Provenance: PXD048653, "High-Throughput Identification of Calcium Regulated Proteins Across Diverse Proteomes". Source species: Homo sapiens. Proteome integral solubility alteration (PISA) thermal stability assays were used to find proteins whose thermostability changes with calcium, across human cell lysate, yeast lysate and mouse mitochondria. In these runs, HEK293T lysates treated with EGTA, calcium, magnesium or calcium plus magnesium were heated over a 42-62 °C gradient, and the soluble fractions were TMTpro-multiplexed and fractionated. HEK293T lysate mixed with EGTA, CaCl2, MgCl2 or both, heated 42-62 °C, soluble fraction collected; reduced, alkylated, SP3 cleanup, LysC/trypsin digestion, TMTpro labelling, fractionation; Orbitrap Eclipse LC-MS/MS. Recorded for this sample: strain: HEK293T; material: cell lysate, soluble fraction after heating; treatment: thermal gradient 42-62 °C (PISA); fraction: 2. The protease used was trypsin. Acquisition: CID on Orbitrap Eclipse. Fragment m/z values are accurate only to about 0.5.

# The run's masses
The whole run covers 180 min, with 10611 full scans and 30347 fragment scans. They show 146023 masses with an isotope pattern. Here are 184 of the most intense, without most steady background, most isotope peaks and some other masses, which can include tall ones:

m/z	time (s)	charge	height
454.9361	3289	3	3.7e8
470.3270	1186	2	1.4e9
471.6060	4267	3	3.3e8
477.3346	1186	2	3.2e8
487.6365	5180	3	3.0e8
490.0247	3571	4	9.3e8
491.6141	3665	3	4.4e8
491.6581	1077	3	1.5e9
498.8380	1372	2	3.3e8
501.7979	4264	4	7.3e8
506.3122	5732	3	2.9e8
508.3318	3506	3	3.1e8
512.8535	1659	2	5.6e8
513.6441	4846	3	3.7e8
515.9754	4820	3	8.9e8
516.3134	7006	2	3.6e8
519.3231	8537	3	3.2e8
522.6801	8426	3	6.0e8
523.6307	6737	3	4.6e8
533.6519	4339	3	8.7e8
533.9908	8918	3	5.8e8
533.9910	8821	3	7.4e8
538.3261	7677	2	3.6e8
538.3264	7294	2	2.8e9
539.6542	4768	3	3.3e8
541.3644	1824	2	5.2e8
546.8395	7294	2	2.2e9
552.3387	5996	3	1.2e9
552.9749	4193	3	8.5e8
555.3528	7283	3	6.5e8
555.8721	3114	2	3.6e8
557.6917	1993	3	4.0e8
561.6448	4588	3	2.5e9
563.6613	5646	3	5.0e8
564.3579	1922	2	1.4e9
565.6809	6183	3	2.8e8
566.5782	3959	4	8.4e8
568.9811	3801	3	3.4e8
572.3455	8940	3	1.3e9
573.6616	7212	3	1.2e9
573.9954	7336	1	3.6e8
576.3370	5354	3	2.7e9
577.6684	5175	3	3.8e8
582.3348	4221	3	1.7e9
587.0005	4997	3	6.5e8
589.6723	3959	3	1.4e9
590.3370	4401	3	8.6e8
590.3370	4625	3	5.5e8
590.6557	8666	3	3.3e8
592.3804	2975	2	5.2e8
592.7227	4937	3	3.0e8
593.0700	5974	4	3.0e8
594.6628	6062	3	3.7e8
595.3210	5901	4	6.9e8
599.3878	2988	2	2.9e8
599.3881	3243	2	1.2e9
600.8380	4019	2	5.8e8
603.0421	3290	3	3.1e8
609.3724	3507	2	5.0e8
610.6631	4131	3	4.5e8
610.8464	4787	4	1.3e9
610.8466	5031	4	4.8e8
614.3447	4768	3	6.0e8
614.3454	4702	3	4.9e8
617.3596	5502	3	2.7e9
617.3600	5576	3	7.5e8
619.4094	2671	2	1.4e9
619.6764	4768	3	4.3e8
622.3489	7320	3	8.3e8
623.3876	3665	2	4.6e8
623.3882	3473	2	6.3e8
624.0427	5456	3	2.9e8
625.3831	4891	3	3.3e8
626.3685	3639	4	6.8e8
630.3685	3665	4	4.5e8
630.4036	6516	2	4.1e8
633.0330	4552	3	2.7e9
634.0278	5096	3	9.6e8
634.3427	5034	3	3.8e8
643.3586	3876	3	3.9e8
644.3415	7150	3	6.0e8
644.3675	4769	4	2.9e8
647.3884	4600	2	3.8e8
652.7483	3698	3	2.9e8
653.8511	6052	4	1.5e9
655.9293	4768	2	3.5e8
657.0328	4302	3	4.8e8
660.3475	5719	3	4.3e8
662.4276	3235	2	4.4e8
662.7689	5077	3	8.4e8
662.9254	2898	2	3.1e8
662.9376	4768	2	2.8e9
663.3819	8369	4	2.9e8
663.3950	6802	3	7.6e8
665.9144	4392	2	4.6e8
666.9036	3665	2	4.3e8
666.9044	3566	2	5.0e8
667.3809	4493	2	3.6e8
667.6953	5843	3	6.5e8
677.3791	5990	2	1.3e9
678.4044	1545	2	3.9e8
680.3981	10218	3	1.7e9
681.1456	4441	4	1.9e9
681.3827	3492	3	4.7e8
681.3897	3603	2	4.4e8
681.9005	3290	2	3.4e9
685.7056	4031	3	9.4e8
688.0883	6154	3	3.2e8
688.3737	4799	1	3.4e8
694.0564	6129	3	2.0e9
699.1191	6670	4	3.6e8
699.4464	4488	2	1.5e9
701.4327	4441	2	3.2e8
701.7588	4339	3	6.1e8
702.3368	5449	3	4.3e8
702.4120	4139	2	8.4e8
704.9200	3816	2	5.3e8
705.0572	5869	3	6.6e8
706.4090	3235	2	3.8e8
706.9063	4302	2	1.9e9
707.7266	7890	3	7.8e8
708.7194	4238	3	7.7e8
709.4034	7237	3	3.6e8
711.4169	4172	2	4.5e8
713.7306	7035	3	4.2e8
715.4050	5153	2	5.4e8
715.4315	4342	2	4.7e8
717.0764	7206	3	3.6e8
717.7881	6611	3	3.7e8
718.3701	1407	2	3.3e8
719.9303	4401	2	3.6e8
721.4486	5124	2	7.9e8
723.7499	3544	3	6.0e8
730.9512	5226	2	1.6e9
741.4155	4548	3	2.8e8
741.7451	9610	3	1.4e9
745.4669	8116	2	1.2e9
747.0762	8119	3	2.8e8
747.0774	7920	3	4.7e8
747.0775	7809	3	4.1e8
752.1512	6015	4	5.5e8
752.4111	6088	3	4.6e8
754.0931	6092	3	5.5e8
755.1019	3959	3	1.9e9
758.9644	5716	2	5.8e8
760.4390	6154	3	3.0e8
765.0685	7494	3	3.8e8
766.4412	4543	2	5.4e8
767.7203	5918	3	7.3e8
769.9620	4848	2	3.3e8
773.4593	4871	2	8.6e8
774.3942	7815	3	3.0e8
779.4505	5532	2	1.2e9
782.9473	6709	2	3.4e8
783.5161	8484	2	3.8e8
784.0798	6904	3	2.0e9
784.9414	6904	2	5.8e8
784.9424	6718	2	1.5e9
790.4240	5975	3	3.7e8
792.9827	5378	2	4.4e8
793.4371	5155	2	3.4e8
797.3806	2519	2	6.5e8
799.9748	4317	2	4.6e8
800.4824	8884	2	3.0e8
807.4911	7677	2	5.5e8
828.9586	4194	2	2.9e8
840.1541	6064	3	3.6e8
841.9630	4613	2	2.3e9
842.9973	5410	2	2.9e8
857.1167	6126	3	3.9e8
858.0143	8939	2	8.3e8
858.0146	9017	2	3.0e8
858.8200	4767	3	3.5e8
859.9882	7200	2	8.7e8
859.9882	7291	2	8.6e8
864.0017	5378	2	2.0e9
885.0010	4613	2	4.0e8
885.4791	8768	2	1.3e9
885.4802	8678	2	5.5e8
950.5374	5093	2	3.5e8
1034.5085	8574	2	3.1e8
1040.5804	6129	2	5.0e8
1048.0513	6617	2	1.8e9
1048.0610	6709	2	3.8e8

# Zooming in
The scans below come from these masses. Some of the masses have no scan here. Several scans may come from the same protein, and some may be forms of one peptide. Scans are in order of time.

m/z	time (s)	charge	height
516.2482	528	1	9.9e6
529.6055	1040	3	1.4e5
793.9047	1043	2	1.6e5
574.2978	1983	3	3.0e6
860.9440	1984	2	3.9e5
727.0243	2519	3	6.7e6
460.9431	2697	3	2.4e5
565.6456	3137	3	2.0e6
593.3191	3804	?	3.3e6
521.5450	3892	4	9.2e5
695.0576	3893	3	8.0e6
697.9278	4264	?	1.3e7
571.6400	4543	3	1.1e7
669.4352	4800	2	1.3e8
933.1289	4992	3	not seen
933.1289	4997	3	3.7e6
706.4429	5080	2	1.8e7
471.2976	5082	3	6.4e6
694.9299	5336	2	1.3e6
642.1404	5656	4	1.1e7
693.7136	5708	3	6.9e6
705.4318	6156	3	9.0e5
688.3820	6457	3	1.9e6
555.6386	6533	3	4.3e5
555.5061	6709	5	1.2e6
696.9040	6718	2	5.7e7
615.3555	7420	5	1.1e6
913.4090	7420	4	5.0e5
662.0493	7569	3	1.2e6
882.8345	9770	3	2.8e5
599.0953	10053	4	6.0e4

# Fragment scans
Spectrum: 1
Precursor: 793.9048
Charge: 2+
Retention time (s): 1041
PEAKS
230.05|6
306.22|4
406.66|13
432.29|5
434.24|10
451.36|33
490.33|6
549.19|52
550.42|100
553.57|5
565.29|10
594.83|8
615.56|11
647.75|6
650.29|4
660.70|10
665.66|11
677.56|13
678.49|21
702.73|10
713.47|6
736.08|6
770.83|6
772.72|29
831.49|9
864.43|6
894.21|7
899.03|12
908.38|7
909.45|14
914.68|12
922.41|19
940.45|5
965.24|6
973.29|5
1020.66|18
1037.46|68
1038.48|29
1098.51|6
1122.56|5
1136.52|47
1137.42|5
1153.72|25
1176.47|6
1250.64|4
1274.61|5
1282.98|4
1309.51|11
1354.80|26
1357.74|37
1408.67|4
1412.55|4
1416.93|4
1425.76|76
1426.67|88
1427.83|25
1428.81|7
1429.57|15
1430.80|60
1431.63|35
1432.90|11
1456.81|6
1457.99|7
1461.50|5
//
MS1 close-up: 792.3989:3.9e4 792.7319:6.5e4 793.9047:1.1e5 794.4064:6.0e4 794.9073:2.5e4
Match: (tmtpro)-EDEDEDVK(tmtpro) (confidence 99%)
Source protein: Eukaryotic translation initiation factor 3 subunit J (EIF3J, O75822) (or a close relative)
Peak annotations: 434.24 b1 | 451.36 y1 | 549.19 b2 | 550.42 y2 | 650.29 a3 | 678.49 b3 | 909.45 y5 | 922.41 b5 | 1037.46 b6 | 1136.52 b7 | 1137.42 b7 isotope | 1153.72 y7

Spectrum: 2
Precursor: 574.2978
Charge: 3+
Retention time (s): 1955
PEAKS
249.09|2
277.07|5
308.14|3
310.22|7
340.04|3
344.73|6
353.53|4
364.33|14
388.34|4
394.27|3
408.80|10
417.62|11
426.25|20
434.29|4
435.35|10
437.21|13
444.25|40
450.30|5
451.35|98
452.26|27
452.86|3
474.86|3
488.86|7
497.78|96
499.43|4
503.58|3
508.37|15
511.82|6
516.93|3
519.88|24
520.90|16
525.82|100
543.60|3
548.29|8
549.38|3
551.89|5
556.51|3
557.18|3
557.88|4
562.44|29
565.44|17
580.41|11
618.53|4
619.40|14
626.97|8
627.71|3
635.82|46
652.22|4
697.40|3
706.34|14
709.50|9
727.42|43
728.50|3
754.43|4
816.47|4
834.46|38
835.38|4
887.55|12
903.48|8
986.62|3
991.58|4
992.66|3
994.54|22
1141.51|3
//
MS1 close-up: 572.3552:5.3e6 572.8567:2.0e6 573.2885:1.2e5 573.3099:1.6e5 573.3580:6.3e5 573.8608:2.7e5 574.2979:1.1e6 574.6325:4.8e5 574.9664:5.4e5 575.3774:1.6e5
Match: (tmtpro)-ENASQC(cam)FEK(tmtpro) (confidence 99%)
Source protein: RNA polymerase-associated protein CTR9 homolog (CTR9, Q6PD62)
Peak annotations: 344.73 b4-H2O++ | 364.33 y3++ | 408.80 b5-H2O++ | 417.62 b5++ | 435.35 y4-H2O++ | 444.25 y4++ | 451.35 y1 | 452.26 y1 isotope | 488.86 b6-H2O++ | 497.78 b6++ | 508.37 y5++ | 548.29 b2 | 549.38 b2 isotope | 551.89 y6++ | 562.44 y2-H2O or b7-H2O++ | 580.41 y2 | 619.40 b3 | 635.82 b8++ | 706.34 b4 | 709.50 y3-H2O | 727.42 y3 | 728.50 y3 isotope | 816.47 b5-H2O | 834.46 b5 | 835.38 b5 isotope | 887.55 y4 | 994.54 b6 | 1141.51 b7

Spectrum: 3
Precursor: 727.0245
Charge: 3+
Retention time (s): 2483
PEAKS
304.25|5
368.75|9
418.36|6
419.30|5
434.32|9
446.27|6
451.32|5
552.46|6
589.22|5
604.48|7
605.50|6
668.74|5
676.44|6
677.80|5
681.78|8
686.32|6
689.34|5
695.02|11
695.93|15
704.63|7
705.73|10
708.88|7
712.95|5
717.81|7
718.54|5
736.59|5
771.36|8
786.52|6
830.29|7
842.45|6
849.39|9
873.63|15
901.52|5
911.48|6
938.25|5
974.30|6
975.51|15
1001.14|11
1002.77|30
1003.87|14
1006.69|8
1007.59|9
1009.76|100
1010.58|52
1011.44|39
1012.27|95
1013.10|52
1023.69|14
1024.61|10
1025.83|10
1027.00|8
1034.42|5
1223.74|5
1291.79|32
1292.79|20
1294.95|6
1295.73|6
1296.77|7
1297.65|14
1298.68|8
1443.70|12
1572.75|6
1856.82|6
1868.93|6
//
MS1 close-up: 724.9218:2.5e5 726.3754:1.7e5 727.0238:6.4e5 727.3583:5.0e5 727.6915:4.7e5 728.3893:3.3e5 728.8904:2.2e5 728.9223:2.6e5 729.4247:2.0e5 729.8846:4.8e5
Match: (tmtpro)-ESSYAC(cam)YYDEK(tmtpro)R (confidence 90%)
Source protein: Legumain (LGMN, Q99538)
Peak annotations: 304.25 y2++ | 368.75 y3++ | 434.32 b1 | 695.93 y8-H2O++ | 718.54 y3-H2O | 736.59 y3 | 771.36 b4 | 786.52 y9++ | 830.29 y10++ | 842.45 b5 | 873.63 y11++ | 1002.77 b11++ or b6 | 1443.70 b9 | 1572.75 b10

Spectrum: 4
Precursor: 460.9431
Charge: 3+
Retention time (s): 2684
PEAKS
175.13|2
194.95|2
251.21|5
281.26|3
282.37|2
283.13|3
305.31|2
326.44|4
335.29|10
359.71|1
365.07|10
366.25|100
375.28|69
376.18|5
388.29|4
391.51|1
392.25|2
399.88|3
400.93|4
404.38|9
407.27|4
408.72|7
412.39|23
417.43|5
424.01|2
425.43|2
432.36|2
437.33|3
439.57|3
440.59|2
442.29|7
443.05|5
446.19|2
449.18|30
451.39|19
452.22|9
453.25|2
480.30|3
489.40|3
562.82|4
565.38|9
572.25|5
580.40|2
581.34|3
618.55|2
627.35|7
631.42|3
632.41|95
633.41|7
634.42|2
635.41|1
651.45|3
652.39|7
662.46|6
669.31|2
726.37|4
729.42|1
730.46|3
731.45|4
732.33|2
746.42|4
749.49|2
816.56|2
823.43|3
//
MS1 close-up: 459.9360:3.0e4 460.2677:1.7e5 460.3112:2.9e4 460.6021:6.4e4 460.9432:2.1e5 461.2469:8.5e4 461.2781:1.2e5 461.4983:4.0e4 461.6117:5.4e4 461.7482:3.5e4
Match: (tmtpro)-VPMPSNK(tmtpro) (confidence 99%)
Source protein: Protein IWS1 homolog (IWS1, Q96ST2)
Peak annotations: 365.07 b4++ | 366.25 y4-H2O++ | 375.28 y4++ | 404.38 b1 | 408.72 b5++ | 451.39 y1 | 489.40 y6++ | 565.38 y2 | 632.41 b3 | 633.41 b3 isotope | 652.39 y3 | 729.42 b4 | 749.49 y4 | 816.56 b5

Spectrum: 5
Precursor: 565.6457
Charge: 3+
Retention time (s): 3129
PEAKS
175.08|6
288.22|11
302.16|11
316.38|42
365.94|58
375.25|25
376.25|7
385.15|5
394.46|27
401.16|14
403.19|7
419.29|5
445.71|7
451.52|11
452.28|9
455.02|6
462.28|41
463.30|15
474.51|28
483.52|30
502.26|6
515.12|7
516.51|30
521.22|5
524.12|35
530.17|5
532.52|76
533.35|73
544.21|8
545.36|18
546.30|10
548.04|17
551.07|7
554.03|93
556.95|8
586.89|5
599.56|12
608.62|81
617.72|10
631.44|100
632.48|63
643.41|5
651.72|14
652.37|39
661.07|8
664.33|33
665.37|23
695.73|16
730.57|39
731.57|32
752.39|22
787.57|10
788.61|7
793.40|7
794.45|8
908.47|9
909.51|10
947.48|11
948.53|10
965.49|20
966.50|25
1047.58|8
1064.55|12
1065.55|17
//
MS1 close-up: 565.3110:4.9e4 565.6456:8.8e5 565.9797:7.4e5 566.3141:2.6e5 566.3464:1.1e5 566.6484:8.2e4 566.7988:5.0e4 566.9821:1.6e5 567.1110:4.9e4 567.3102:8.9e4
Match: (tmtpro)-NLVVGDETTSSLR (confidence 99%)
Source protein: Collagen alpha-1(XIV) chain (COL14A1, Q05707)
Peak annotations: 175.08 y1 | 288.22 y2 | 316.38 b3++ | 365.94 b4++ | 375.25 y3 | 376.25 y3 isotope | 394.46 b5++ | 419.29 b1 | 445.71 y8-H2O++ | 455.02 y8++ | 462.28 y4 | 463.30 y4 isotope | 483.52 y9++ | 516.51 b7++ | 532.52 y10++ or b2 | 545.36 y5-H2O | 608.62 b9-H2O++ | 617.72 b9++ | 631.44 b3 | 661.07 b10++ | 664.33 y6 | 730.57 b4 | 787.57 b5 | 793.40 y7 | 908.47 y8 | 947.48 y9-H2O | 965.49 y9 | 1064.55 y10

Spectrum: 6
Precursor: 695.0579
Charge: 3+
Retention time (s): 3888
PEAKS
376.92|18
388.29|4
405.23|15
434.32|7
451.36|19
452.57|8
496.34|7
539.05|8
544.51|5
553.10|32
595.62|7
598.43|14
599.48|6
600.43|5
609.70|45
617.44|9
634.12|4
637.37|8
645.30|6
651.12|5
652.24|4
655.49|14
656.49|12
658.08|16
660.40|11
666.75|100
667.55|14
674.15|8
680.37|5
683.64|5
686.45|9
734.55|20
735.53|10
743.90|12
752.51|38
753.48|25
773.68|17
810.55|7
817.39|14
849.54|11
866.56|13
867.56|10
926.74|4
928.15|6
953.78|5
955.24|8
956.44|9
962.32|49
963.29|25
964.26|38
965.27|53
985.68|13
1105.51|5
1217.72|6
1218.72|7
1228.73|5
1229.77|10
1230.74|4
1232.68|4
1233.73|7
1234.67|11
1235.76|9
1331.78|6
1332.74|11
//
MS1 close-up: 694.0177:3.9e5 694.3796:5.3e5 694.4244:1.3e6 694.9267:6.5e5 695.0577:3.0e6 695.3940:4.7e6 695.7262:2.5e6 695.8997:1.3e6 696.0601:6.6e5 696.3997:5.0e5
Match: (tmtpro)-RC(cam)PGESLINPGFK(tmtpro) (confidence 99%)
Source protein: Protein PAXX (PAXX, Q9BUH6)
Peak annotations: 376.92 y4++ | 388.29 b4++ | 451.36 y1 | 496.34 b6++ | 553.10 b7++ | 598.43 y2 | 599.48 y2 isotope | 609.70 b8++ | 637.37 y3-H2O | 655.49 y3 | 666.75 b9++ | 683.64 y10++ | 734.55 b11-H2O++ or y4-H2O | 752.51 y4 | 817.39 b12++ | 849.54 y5-NH3 | 866.56 y5 | 1217.72 b8 | 1331.78 b9

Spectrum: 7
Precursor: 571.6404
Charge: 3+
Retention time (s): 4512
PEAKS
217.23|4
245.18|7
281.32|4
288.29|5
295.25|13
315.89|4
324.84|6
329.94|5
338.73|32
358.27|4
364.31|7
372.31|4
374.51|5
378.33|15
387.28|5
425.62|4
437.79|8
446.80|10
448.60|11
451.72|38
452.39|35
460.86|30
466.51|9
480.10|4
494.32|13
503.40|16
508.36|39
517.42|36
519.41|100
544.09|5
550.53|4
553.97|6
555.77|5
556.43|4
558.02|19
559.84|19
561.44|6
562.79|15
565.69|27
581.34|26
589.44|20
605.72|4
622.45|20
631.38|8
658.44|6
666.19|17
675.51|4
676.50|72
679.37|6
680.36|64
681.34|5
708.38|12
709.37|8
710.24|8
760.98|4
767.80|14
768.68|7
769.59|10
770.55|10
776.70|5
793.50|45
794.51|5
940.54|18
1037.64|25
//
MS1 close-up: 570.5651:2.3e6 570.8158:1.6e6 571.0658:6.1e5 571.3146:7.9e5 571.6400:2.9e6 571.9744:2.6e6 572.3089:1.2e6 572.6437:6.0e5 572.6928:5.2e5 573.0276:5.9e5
Match: (tmtpro)-FHSPFIVENYR (confidence 99%)
Source protein: DNA mismatch repair protein Msh3 (MSH3, P20585)
Peak annotations: 295.25 b2++ | 338.73 b3++ | 387.28 b4++ | 452.39 b1 or y3 | 460.86 b5++ | 508.36 b6-H2O++ | 517.42 b6++ | 519.41 y8++ | 553.97 y9-H2O++ | 558.02 b7-H2O++ | 561.44 a2 | 562.79 y9++ | 565.69 precursor-H2O+++ | 581.34 y4 | 589.44 b2 | 622.45 b8-H2O++ or y10-H2O++ | 631.38 y10++ or b8++ | 658.44 b3-H2O | 676.50 b3 | 680.36 y5 | 681.34 y5 isotope | 760.98 b10-H2O++ | 793.50 y6 | 794.51 y6 isotope | 940.54 y7 | 1037.64 y8

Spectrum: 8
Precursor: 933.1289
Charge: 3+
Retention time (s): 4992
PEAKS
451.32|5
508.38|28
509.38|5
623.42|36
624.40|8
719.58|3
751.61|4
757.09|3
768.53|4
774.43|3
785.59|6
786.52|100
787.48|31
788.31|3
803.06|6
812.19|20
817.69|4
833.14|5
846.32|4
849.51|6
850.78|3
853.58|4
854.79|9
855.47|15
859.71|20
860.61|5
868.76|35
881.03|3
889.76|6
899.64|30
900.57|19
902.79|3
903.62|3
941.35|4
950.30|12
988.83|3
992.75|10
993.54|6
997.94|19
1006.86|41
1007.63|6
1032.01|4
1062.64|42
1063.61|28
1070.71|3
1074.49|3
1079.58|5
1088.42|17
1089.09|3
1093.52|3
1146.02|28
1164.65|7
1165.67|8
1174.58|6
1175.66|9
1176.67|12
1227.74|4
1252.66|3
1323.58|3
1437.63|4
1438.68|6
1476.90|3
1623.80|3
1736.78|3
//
Match: FSPDGNRFATASADGQIYIYDGK(tmtpro) (confidence 99%)
Source protein: WD repeat-containing protein 1 (WDR1, O75083)
Peak annotations: 451.32 y1 | 508.38 y2 | 509.38 y2 isotope | 623.42 y3 | 624.40 y3 isotope | 719.58 b14++ | 768.53 y4-H2O | 774.43 b7 | 786.52 y4 | 787.48 y4 isotope | 803.06 b16-H2O++ | 812.19 b16++ | 817.69 y12++ | 855.47 y21+++ | 859.71 b17-H2O++ | 868.76 b17++ | 899.64 y5 | 900.57 y5 isotope | 950.30 b18++ | 997.94 b19-H2O++ or b19-NH3++ | 1006.86 b19++ | 1062.64 y6 | 1063.61 y6 isotope | 1088.42 b20++ | 1093.52 b10 | 1146.02 b21++ | 1164.65 b11 | 1175.66 y7 | 1437.63 b14

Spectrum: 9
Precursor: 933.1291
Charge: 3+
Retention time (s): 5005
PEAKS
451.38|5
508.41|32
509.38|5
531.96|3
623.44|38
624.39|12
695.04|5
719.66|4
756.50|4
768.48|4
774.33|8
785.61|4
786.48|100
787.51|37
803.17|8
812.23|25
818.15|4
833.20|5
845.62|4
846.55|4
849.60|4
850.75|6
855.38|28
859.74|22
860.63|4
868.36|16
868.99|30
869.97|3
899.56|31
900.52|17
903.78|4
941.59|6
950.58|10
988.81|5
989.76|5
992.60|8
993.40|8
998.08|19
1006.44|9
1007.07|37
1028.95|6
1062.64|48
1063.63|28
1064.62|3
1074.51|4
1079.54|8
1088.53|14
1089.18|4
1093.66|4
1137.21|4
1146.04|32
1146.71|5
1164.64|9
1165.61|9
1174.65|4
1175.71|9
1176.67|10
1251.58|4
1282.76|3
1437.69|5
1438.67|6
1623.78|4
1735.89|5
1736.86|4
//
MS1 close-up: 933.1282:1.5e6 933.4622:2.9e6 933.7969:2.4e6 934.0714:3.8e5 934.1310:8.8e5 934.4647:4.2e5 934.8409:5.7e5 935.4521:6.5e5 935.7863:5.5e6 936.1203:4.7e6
Same precursor as scan 8 and at about the same time. Shared peaks include that scan's y1, y2, y3, y4, y5, y6, y7 and y21+++.
Match: FSPDGNRFATASADGQIYIYDGK(tmtpro) (confidence 99%)
Source protein: WD repeat-containing protein 1 (WDR1, O75083)
Peak annotations: 451.38 y1 | 508.41 y2 | 509.38 y2 isotope | 531.96 y6++ | 623.44 y3 | 624.39 y3 isotope | 719.66 b14++ | 768.48 y4-H2O | 774.33 b7 | 786.48 y4 | 787.51 y4 isotope | 812.23 b16++ | 855.38 y21+++ | 859.74 b17-H2O++ | 868.36 b17++ | 899.56 y5 | 900.52 y5 isotope | 903.78 y14++ | 992.60 b9 | 1006.44 b19++ | 1062.64 y6 | 1063.63 y6 isotope | 1093.66 b10 | 1164.64 b11 | 1175.71 y7 | 1251.58 b12 | 1437.69 b14 | 1735.89 b17 | 1736.86 b17 isotope

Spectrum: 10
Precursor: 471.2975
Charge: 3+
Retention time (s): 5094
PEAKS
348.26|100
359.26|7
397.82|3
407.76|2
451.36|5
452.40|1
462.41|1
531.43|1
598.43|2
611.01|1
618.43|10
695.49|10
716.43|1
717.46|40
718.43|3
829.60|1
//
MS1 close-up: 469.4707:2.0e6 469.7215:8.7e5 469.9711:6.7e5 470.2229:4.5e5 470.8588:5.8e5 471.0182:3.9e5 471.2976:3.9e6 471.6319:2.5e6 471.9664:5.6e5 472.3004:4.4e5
Match: (tmtpro)-EALVPFK(tmtpro) (confidence 99%)
Source protein: Protein MON2 homolog (MON2, Q7Z3U7)
Peak annotations: 348.26 y3++ | 359.26 b4++ | 397.82 y4++ | 451.36 y1 | 452.40 y1 isotope | 598.43 y2 | 618.43 b3 | 695.49 y3 | 717.46 b4 | 718.43 b4 isotope

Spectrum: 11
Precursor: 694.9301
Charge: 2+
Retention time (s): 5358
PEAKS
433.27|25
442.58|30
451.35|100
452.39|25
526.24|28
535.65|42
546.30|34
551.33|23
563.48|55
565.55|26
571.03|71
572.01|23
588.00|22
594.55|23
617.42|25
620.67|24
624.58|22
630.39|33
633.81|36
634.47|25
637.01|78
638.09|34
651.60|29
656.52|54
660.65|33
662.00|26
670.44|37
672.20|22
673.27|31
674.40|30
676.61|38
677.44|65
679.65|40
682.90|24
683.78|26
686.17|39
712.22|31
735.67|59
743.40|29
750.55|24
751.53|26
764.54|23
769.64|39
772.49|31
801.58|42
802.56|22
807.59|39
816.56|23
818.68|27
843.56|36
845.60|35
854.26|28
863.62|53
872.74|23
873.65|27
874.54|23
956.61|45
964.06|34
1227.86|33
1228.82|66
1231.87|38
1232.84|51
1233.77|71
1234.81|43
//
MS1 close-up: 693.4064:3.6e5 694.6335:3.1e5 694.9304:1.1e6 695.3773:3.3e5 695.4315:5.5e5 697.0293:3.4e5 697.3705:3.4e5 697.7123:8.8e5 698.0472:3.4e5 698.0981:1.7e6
Match: (tmtpro)-QLAALTQAIR (confidence 90%)
Source protein: Sickle tail protein homolog (KIAA1217, Q5T5P2)
Peak annotations: 433.27 b1 | 546.30 b2 | 617.42 b3 | 670.44 b4-H2O | 686.17 precursor-H2O++ | 772.49 y7 | 801.58 b5 | 802.56 b5 isotope | 843.56 y8 | 956.61 y9

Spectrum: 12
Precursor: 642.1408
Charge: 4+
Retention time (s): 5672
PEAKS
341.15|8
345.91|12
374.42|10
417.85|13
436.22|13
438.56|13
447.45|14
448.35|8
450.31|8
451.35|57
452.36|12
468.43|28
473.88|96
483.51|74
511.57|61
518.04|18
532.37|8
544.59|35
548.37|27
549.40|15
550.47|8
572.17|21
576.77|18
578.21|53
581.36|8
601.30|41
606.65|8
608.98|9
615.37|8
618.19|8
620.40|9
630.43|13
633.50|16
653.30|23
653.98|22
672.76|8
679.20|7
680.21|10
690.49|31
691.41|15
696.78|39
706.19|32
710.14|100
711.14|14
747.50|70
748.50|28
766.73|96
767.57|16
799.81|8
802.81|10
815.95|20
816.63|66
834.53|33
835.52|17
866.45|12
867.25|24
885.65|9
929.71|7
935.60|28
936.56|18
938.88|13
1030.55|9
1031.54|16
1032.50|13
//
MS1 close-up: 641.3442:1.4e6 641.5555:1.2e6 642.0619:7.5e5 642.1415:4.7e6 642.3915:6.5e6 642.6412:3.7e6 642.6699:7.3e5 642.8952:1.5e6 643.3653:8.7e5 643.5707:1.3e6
Match: (tmtpro)-DLK(tmtpro)PENILVTSGGT(-h2o)VK(tmtpro) (confidence 85%) or something else (confidence 15%)
Source protein: Cyclin-dependent kinase 4 (CDK4, P11802)
Peak annotations: 345.91 y4++ | 374.42 y5++ | 417.85 y6++ | 451.35 y1 | 452.36 y1 isotope | 468.43 y7++ | 483.51 b3++ | 518.04 y8++ | 633.50 y3 | 690.49 y4 | 691.41 y4 isotope | 710.14 b7++ | 747.50 y5 | 748.50 y5 isotope | 766.73 b8++ | 815.95 b9++ | 834.53 y6 | 835.52 y6 isotope | 929.71 b12-H2O++ | 935.60 y7 | 936.56 y7 isotope | 938.88 b12++

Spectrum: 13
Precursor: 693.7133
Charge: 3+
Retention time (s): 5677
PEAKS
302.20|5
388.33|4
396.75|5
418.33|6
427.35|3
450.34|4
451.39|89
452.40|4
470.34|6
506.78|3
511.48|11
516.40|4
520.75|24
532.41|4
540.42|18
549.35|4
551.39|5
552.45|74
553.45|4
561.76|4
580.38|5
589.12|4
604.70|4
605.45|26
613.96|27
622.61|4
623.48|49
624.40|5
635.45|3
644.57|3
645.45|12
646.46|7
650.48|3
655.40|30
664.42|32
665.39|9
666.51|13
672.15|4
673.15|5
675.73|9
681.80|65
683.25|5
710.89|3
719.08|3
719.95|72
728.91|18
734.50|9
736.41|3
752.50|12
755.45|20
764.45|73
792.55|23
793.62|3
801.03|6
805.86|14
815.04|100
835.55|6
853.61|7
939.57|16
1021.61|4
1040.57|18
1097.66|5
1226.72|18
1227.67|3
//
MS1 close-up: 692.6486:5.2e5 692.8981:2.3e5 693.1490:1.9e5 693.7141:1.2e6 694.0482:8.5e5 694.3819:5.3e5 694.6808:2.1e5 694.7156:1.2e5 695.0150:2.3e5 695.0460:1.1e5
Match: (tmtpro)-NILM(ox)FTGETEATK(tmtpro) (confidence 99%)
Source protein: RNA polymerase-associated protein CTR9 homolog (CTR9, Q6PD62)
Peak annotations: 427.35 y5++ | 451.39 y1 | 452.40 y1 isotope | 511.48 y7-H2O++ | 520.75 b6++ or y7++ | 532.41 b2 | 540.42 b7-H2O++ | 549.35 b7++ | 552.45 y2 | 553.45 y2 isotope | 613.96 b8++ | 623.48 y3 | 624.40 y3 isotope | 644.57 y9++ | 645.45 b3 | 646.46 b3 isotope | 655.40 b9-H2O++ | 664.42 b9++ | 719.95 b10-H2O++ | 728.91 b10++ | 734.50 y4-H2O | 752.50 y4 | 755.45 b11-H2O++ | 764.45 b11++ | 792.55 b4 | 793.62 b4 isotope | 815.04 b12++ | 835.55 y5-H2O | 853.61 y5 | 939.57 b5 | 1021.61 y7-H2O | 1040.57 b6 | 1097.66 b7 | 1226.72 b8 | 1227.67 b8 isotope

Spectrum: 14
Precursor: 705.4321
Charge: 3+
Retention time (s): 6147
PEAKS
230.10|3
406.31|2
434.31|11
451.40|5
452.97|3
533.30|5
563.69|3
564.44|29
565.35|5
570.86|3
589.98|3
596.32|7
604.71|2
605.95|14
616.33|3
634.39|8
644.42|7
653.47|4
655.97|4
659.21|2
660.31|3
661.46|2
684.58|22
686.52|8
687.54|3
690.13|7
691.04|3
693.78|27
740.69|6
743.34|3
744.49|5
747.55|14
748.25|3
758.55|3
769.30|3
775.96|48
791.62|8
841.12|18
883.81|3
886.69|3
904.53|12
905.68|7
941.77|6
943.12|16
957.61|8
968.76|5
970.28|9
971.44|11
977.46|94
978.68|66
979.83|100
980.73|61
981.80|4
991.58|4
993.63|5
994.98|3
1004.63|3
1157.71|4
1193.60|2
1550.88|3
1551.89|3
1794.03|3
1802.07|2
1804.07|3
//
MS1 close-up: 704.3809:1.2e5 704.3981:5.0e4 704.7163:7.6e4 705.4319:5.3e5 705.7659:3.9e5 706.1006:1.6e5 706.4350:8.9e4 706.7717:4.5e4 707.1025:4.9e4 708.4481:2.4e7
Match: (tmtpro)-EVTLPLPRPQDLK(tmtpro) (confidence 99%)
Source protein: Collagen alpha-1(XII) chain (COL12A1, Q99715)
Peak annotations: 406.31 a1 | 434.31 b1 | 451.40 y1 | 452.97 y5++ | 533.30 b2 | 564.44 y2 | 565.35 y2 isotope | 605.95 b8++ | 616.33 b3-H2O | 634.39 b3 | 684.58 y9++ | 747.55 b4 | 775.96 b11++ | 791.62 y11++ | 841.12 y12++ | 904.53 y5 | 905.68 y5 isotope | 957.61 b6 | 1157.71 y7 | 1550.88 b11 | 1551.89 b11 isotope

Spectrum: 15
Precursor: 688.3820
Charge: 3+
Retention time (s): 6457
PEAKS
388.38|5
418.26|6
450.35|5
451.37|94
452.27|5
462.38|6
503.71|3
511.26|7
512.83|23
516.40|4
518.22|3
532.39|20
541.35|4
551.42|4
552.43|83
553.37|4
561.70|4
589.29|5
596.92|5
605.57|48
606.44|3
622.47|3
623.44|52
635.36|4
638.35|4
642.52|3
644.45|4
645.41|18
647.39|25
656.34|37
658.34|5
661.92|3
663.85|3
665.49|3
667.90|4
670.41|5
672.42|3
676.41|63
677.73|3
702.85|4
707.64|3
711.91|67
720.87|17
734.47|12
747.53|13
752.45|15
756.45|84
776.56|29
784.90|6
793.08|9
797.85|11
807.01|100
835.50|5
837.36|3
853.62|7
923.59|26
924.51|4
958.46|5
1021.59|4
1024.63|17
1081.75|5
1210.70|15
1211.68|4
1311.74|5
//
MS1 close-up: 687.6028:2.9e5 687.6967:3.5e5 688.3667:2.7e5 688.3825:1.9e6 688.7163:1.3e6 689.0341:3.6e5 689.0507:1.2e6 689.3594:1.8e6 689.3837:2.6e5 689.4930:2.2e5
Against scan 13, the neutral mass is about 15.99 Da lighter. The peaks in common include scan 13's b2, b3, y1, y2, y3, y4, y5 and y9++. Moved by the same mass, divided by the ion's charge: that scan's b4 to 776.56, b5 to 923.59, b6 to 1024.63, b7 to 1081.75, b7++ to 541.35.
Match: (tmtpro)-NILMFTGETEATK(tmtpro) (confidence 99%)
Source protein: RNA polymerase-associated protein CTR9 homolog (CTR9, Q6PD62)
Peak annotations: 451.37 y1 | 452.27 y1 isotope | 512.83 b6++ | 532.39 b2 | 541.35 b7++ | 552.43 y2 | 553.37 y2 isotope | 623.44 y3 | 644.45 y9++ | 645.41 b3 | 647.39 b9-H2O++ | 656.34 b9++ | 711.91 b10-H2O++ | 720.87 b10++ | 734.47 y4-H2O | 747.53 b11-H2O++ | 752.45 y4 | 756.45 b11++ | 776.56 b4 | 797.85 b12-H2O++ | 807.01 b12++ | 835.50 y5-H2O | 853.62 y5 | 923.59 b5 | 924.51 b5 isotope | 1021.59 y7-H2O | 1024.63 b6 | 1081.75 b7 | 1210.70 b8 | 1211.68 b8 isotope | 1311.74 b9

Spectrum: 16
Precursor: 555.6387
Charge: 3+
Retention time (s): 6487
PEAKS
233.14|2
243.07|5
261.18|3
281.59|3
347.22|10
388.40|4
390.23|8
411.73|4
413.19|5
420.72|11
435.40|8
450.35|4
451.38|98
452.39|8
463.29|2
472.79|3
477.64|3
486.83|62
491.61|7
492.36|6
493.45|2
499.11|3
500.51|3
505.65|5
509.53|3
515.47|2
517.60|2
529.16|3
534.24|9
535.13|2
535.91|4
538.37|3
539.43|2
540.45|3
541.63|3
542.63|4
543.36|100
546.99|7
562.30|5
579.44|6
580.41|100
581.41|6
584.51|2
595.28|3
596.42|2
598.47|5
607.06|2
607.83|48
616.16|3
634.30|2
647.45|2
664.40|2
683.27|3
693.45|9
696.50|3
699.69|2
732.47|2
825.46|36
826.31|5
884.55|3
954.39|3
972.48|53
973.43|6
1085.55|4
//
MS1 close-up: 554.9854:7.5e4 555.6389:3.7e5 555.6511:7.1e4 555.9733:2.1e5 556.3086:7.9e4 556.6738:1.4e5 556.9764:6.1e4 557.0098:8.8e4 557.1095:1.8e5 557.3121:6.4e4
Match: (tmtpro)-FEEDFIEK(tmtpro) (confidence 90%) or (tmtpro)-DEFEFLEK(tmtpro) (confidence 5%)
More than one peptide fits the precursor and some of the fragments.
Source protein: Sorting nexin-33 (SNX33, Q8WV41)
Peak annotations for the first candidate: 347.22 y3++ | 420.72 y4++ | 451.38 y1 | 486.83 b5++ | 580.41 y2 | 693.45 y3 | 825.46 b4 | 826.31 b4 isotope | 972.48 b5 | 973.43 b5 isotope | 1085.55 b6

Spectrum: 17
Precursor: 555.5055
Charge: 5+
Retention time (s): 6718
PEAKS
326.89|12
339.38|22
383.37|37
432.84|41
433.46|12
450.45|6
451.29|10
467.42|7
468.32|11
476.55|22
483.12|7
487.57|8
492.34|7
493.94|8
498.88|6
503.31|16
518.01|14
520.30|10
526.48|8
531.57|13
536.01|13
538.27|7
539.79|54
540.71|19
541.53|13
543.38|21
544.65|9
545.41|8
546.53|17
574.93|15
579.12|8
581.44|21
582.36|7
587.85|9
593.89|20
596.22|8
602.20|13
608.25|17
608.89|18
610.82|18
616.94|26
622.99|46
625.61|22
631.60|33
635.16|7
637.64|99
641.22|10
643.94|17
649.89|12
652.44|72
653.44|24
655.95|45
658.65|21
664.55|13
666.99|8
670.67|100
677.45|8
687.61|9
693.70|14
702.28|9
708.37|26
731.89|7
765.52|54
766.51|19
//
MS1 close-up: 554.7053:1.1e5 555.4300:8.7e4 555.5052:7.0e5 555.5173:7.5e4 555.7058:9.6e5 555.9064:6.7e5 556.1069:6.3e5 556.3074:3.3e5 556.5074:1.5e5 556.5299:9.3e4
Match: unknown

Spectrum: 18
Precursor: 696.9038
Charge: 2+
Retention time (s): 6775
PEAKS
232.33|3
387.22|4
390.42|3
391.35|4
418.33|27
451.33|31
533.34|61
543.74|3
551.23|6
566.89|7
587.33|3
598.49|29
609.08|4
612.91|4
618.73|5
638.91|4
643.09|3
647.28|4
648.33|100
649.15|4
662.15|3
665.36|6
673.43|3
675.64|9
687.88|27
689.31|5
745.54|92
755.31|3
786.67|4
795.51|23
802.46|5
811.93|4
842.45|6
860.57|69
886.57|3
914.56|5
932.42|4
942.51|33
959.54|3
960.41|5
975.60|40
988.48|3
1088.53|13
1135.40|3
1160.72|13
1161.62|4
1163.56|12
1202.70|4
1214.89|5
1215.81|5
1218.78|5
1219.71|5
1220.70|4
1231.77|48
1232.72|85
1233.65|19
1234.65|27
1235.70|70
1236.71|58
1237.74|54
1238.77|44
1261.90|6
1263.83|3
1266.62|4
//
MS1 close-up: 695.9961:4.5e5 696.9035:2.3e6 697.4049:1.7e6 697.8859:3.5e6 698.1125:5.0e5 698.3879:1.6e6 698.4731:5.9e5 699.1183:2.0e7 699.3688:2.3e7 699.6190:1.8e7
Match: (tmtpro)-LDRPRFER (confidence 95%)
Source protein: cAMP-dependent protein kinase type I-alpha regulatory subunit (PRKAR1A, P10644) (or a close relative)
Peak annotations: 390.42 a1 | 418.33 b1 | 451.33 y3 | 533.34 b2 | 687.88 precursor-H2O++ | 786.67 b4 | 842.45 y6-H2O | 860.57 y6 | 942.51 b5 | 975.60 y7 | 1218.78 b7

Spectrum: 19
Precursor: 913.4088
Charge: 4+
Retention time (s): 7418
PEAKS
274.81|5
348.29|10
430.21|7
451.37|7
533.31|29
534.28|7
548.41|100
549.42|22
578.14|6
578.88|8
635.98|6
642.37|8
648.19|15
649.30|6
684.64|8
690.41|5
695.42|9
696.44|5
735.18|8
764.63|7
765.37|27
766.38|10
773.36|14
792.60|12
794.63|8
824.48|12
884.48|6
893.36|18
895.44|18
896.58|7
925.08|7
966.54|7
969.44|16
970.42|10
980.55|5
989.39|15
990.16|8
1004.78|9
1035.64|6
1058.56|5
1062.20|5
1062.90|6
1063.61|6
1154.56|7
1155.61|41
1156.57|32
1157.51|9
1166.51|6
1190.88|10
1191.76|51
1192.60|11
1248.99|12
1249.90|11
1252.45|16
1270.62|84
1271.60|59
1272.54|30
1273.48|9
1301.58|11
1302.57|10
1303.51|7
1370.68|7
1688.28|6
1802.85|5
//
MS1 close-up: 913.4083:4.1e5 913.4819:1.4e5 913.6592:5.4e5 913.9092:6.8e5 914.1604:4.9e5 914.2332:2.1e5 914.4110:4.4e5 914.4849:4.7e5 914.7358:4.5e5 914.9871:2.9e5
Match: (tmtpro)-GC(cam)QDFGWDPC(cam)FQPDGYEQTYAEM(ox)PK(tmtpro) (confidence 99%)
Source protein: Inosine triphosphate pyrophosphatase (ITPA, Q9BY32)
Peak annotations: 274.81 y2++ | 348.29 y3++ | 451.37 y1 | 548.41 y2 | 549.42 y2 isotope | 695.42 y3 | 765.37 b4 | 766.38 b4 isotope | 824.48 y4 | 884.48 a5 | 893.36 b12-H2O++ or b12-NH3++ | 895.44 y5 or b5-NH3 | 925.08 y13++ | 969.44 b6 | 970.42 b6 isotope | 989.39 y14++ | 1058.56 y6 | 1155.61 b7 | 1156.57 b7 isotope | 1190.88 y17++ | 1248.99 y18++ | 1270.62 b8 | 1271.60 b8 isotope | 1802.85 b12

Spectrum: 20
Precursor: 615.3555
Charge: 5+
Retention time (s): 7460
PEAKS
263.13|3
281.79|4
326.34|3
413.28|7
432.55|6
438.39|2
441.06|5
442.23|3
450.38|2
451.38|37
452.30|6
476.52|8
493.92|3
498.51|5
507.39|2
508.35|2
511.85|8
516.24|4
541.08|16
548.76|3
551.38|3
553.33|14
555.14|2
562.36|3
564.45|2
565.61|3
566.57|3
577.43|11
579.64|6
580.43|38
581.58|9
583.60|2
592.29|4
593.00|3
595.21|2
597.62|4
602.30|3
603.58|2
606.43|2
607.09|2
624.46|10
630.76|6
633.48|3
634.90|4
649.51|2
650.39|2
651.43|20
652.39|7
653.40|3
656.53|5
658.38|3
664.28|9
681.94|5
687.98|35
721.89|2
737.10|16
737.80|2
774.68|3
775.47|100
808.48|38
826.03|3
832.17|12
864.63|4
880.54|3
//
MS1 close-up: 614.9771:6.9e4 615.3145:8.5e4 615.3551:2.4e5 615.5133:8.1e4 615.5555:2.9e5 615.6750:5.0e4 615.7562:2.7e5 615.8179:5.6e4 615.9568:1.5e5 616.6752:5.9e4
Match: no confident match

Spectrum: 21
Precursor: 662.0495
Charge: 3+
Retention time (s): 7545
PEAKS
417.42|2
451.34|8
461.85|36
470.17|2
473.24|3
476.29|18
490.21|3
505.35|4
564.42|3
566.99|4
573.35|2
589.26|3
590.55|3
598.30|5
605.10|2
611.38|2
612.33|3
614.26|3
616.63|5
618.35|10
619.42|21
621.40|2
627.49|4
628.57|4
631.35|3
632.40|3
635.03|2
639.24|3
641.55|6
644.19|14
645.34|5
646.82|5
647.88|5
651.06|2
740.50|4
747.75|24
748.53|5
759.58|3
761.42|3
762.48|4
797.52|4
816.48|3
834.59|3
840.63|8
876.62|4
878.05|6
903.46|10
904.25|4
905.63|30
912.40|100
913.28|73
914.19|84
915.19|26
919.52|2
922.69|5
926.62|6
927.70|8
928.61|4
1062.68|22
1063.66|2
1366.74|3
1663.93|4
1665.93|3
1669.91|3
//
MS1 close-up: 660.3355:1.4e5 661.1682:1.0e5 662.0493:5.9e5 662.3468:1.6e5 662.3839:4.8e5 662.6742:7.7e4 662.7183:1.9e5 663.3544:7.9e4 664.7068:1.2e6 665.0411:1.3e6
Match: (tmtpro)-SILESLDK(tmtpro)WER (confidence 99%)
Source protein: cAMP-dependent protein kinase type I-alpha regulatory subunit (PRKAR1A, P10644)
Peak annotations: 461.85 y4++ | 490.21 y3 | 505.35 b2 | 590.55 a3 | 618.35 b3 | 619.42 y7++ | 740.50 y9++ | 747.75 b4 or b8++ | 834.59 b5 | 905.63 b10++ or y4-NH3 | 922.69 y4 | 1062.68 b7 | 1063.66 b7 isotope | 1366.74 y8

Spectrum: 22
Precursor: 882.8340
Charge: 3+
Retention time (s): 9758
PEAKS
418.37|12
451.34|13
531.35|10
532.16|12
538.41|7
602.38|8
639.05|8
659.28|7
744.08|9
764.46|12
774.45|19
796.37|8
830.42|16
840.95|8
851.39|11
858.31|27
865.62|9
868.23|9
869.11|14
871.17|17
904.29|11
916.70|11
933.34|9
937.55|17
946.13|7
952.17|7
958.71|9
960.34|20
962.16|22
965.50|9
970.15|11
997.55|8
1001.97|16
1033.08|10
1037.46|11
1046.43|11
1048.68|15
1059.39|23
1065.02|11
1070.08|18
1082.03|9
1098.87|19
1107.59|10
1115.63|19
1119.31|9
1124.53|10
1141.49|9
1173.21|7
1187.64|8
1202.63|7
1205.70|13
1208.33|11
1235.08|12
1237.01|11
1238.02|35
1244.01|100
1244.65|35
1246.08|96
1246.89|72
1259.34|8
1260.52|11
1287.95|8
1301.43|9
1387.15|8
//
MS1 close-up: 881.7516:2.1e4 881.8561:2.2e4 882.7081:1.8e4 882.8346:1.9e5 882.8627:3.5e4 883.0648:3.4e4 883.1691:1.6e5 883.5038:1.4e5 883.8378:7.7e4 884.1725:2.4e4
Match: (tmtpro)-LINEWSRPIFGLTSNYK(tmtpro) (confidence 90%)
Source protein: Protein IWS1 homolog (IWS1, Q96ST2)
Peak annotations: 418.37 b1 | 451.34 y1 | 531.35 b2 | 602.38 b7++ | 744.08 y16+++ | 774.45 b4 | 916.70 b13++ or y5 | 960.34 b14++ or b5 | 1001.97 y14++ | 1098.87 b16++

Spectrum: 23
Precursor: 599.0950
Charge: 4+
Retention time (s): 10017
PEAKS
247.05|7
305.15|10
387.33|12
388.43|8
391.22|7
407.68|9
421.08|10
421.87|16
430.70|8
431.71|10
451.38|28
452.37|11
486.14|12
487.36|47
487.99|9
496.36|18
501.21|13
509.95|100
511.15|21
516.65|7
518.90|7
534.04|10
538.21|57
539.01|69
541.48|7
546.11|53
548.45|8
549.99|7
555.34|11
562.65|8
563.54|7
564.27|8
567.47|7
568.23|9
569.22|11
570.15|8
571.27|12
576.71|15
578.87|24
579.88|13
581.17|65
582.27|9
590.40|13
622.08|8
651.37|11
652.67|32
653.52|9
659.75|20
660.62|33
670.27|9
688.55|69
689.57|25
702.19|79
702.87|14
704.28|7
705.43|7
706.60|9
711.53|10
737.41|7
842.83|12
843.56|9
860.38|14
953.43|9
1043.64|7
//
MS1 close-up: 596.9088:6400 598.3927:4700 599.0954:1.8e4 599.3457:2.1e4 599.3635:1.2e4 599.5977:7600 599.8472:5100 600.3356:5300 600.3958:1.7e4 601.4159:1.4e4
Match: (tmtpro)-SAAGLSSLVDLGPPLMEK(tmtpro) (confidence 99%)
Source protein: Sickle tail protein homolog (KIAA1217, Q5T5P2)
Peak annotations: 451.38 y1 | 452.37 y1 isotope | 509.95 y6++ | 538.21 y7++ | 546.11 b9++ | 652.67 y9++ | 659.75 b11++ | 688.55 b12++ | 702.19 y10++ | 704.28 b5 | 711.53 y3

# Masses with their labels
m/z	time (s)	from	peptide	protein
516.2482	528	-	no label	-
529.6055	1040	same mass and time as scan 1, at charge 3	(tmtpro)-EDEDEDVK(tmtpro)	EIF3J (or a close relative)
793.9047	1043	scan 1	(tmtpro)-EDEDEDVK(tmtpro)	EIF3J (or a close relative)
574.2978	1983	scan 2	(tmtpro)-ENASQC(cam)FEK(tmtpro)	CTR9
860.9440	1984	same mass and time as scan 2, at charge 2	(tmtpro)-ENASQC(cam)FEK(tmtpro)	CTR9
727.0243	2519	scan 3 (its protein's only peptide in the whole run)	(tmtpro)-ESSYAC(cam)YYDEK(tmtpro)R	LGMN (rests on one peptide)
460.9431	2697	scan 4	(tmtpro)-VPMPSNK(tmtpro)	IWS1
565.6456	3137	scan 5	(tmtpro)-NLVVGDETTSSLR	COL14A1
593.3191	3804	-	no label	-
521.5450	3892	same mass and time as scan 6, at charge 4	(tmtpro)-RC(cam)PGESLINPGFK(tmtpro)	PAXX
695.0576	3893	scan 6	(tmtpro)-RC(cam)PGESLINPGFK(tmtpro)	PAXX
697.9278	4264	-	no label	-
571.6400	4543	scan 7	(tmtpro)-FHSPFIVENYR	MSH3
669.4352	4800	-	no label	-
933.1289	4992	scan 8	FSPDGNRFATASADGQIYIYDGK(tmtpro)	WDR1
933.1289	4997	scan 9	FSPDGNRFATASADGQIYIYDGK(tmtpro)	WDR1
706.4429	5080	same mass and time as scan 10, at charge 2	(tmtpro)-EALVPFK(tmtpro)	MON2
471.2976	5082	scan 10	(tmtpro)-EALVPFK(tmtpro)	MON2
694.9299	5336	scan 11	(tmtpro)-QLAALTQAIR	KIAA1217
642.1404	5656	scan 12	(tmtpro)-DLK(tmtpro)PENILVTSGGT(-h2o)VK(tmtpro)	CDK4
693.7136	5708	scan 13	(tmtpro)-NILM(ox)FTGETEATK(tmtpro)	CTR9
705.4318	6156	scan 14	(tmtpro)-EVTLPLPRPQDLK(tmtpro)	COL12A1
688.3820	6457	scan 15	(tmtpro)-NILMFTGETEATK(tmtpro)	CTR9
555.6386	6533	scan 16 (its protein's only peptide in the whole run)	(tmtpro)-FEEDFIEK(tmtpro)	SNX33 (rests on one peptide)
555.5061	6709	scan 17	no label	-
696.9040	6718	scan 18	(tmtpro)-LDRPRFER	PRKAR1A (or a close relative)
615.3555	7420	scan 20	no label	-
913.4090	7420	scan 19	(tmtpro)-GC(cam)QDFGWDPC(cam)FQPDGYEQTYAEM(ox)PK(tmtpro)	ITPA
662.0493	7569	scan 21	(tmtpro)-SILESLDK(tmtpro)WER	PRKAR1A
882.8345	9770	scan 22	(tmtpro)-LINEWSRPIFGLTSNYK(tmtpro)	IWS1
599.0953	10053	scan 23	(tmtpro)-SAAGLSSLVDLGPPLMEK(tmtpro)	KIAA1217

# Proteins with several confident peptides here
- Scans 2, 13 and 15: 2 peptides of RNA polymerase-associated protein CTR9 homolog (CTR9, Q6PD62). These scans cover residues 358-366 and 887-899 of its 1173 residues.
- Scans 4 and 22: 2 peptides of Protein IWS1 homolog (IWS1, Q96ST2). These scans cover residues 681-697 and 754-760 of its 819 residues.
- Scans 11 and 23: 2 peptides of Sickle tail protein homolog (KIAA1217, Q5T5P2). These scans cover residues 526-543 and 1581-1590 of its 1943 residues.
- Scans 18 and 21: 2 peptides of cAMP-dependent protein kinase type I-alpha regulatory subunit (PRKAR1A, P10644). These scans cover residues 254-264 and 350-357 of its 381 residues. 1 of the peptides could also come from a close relative.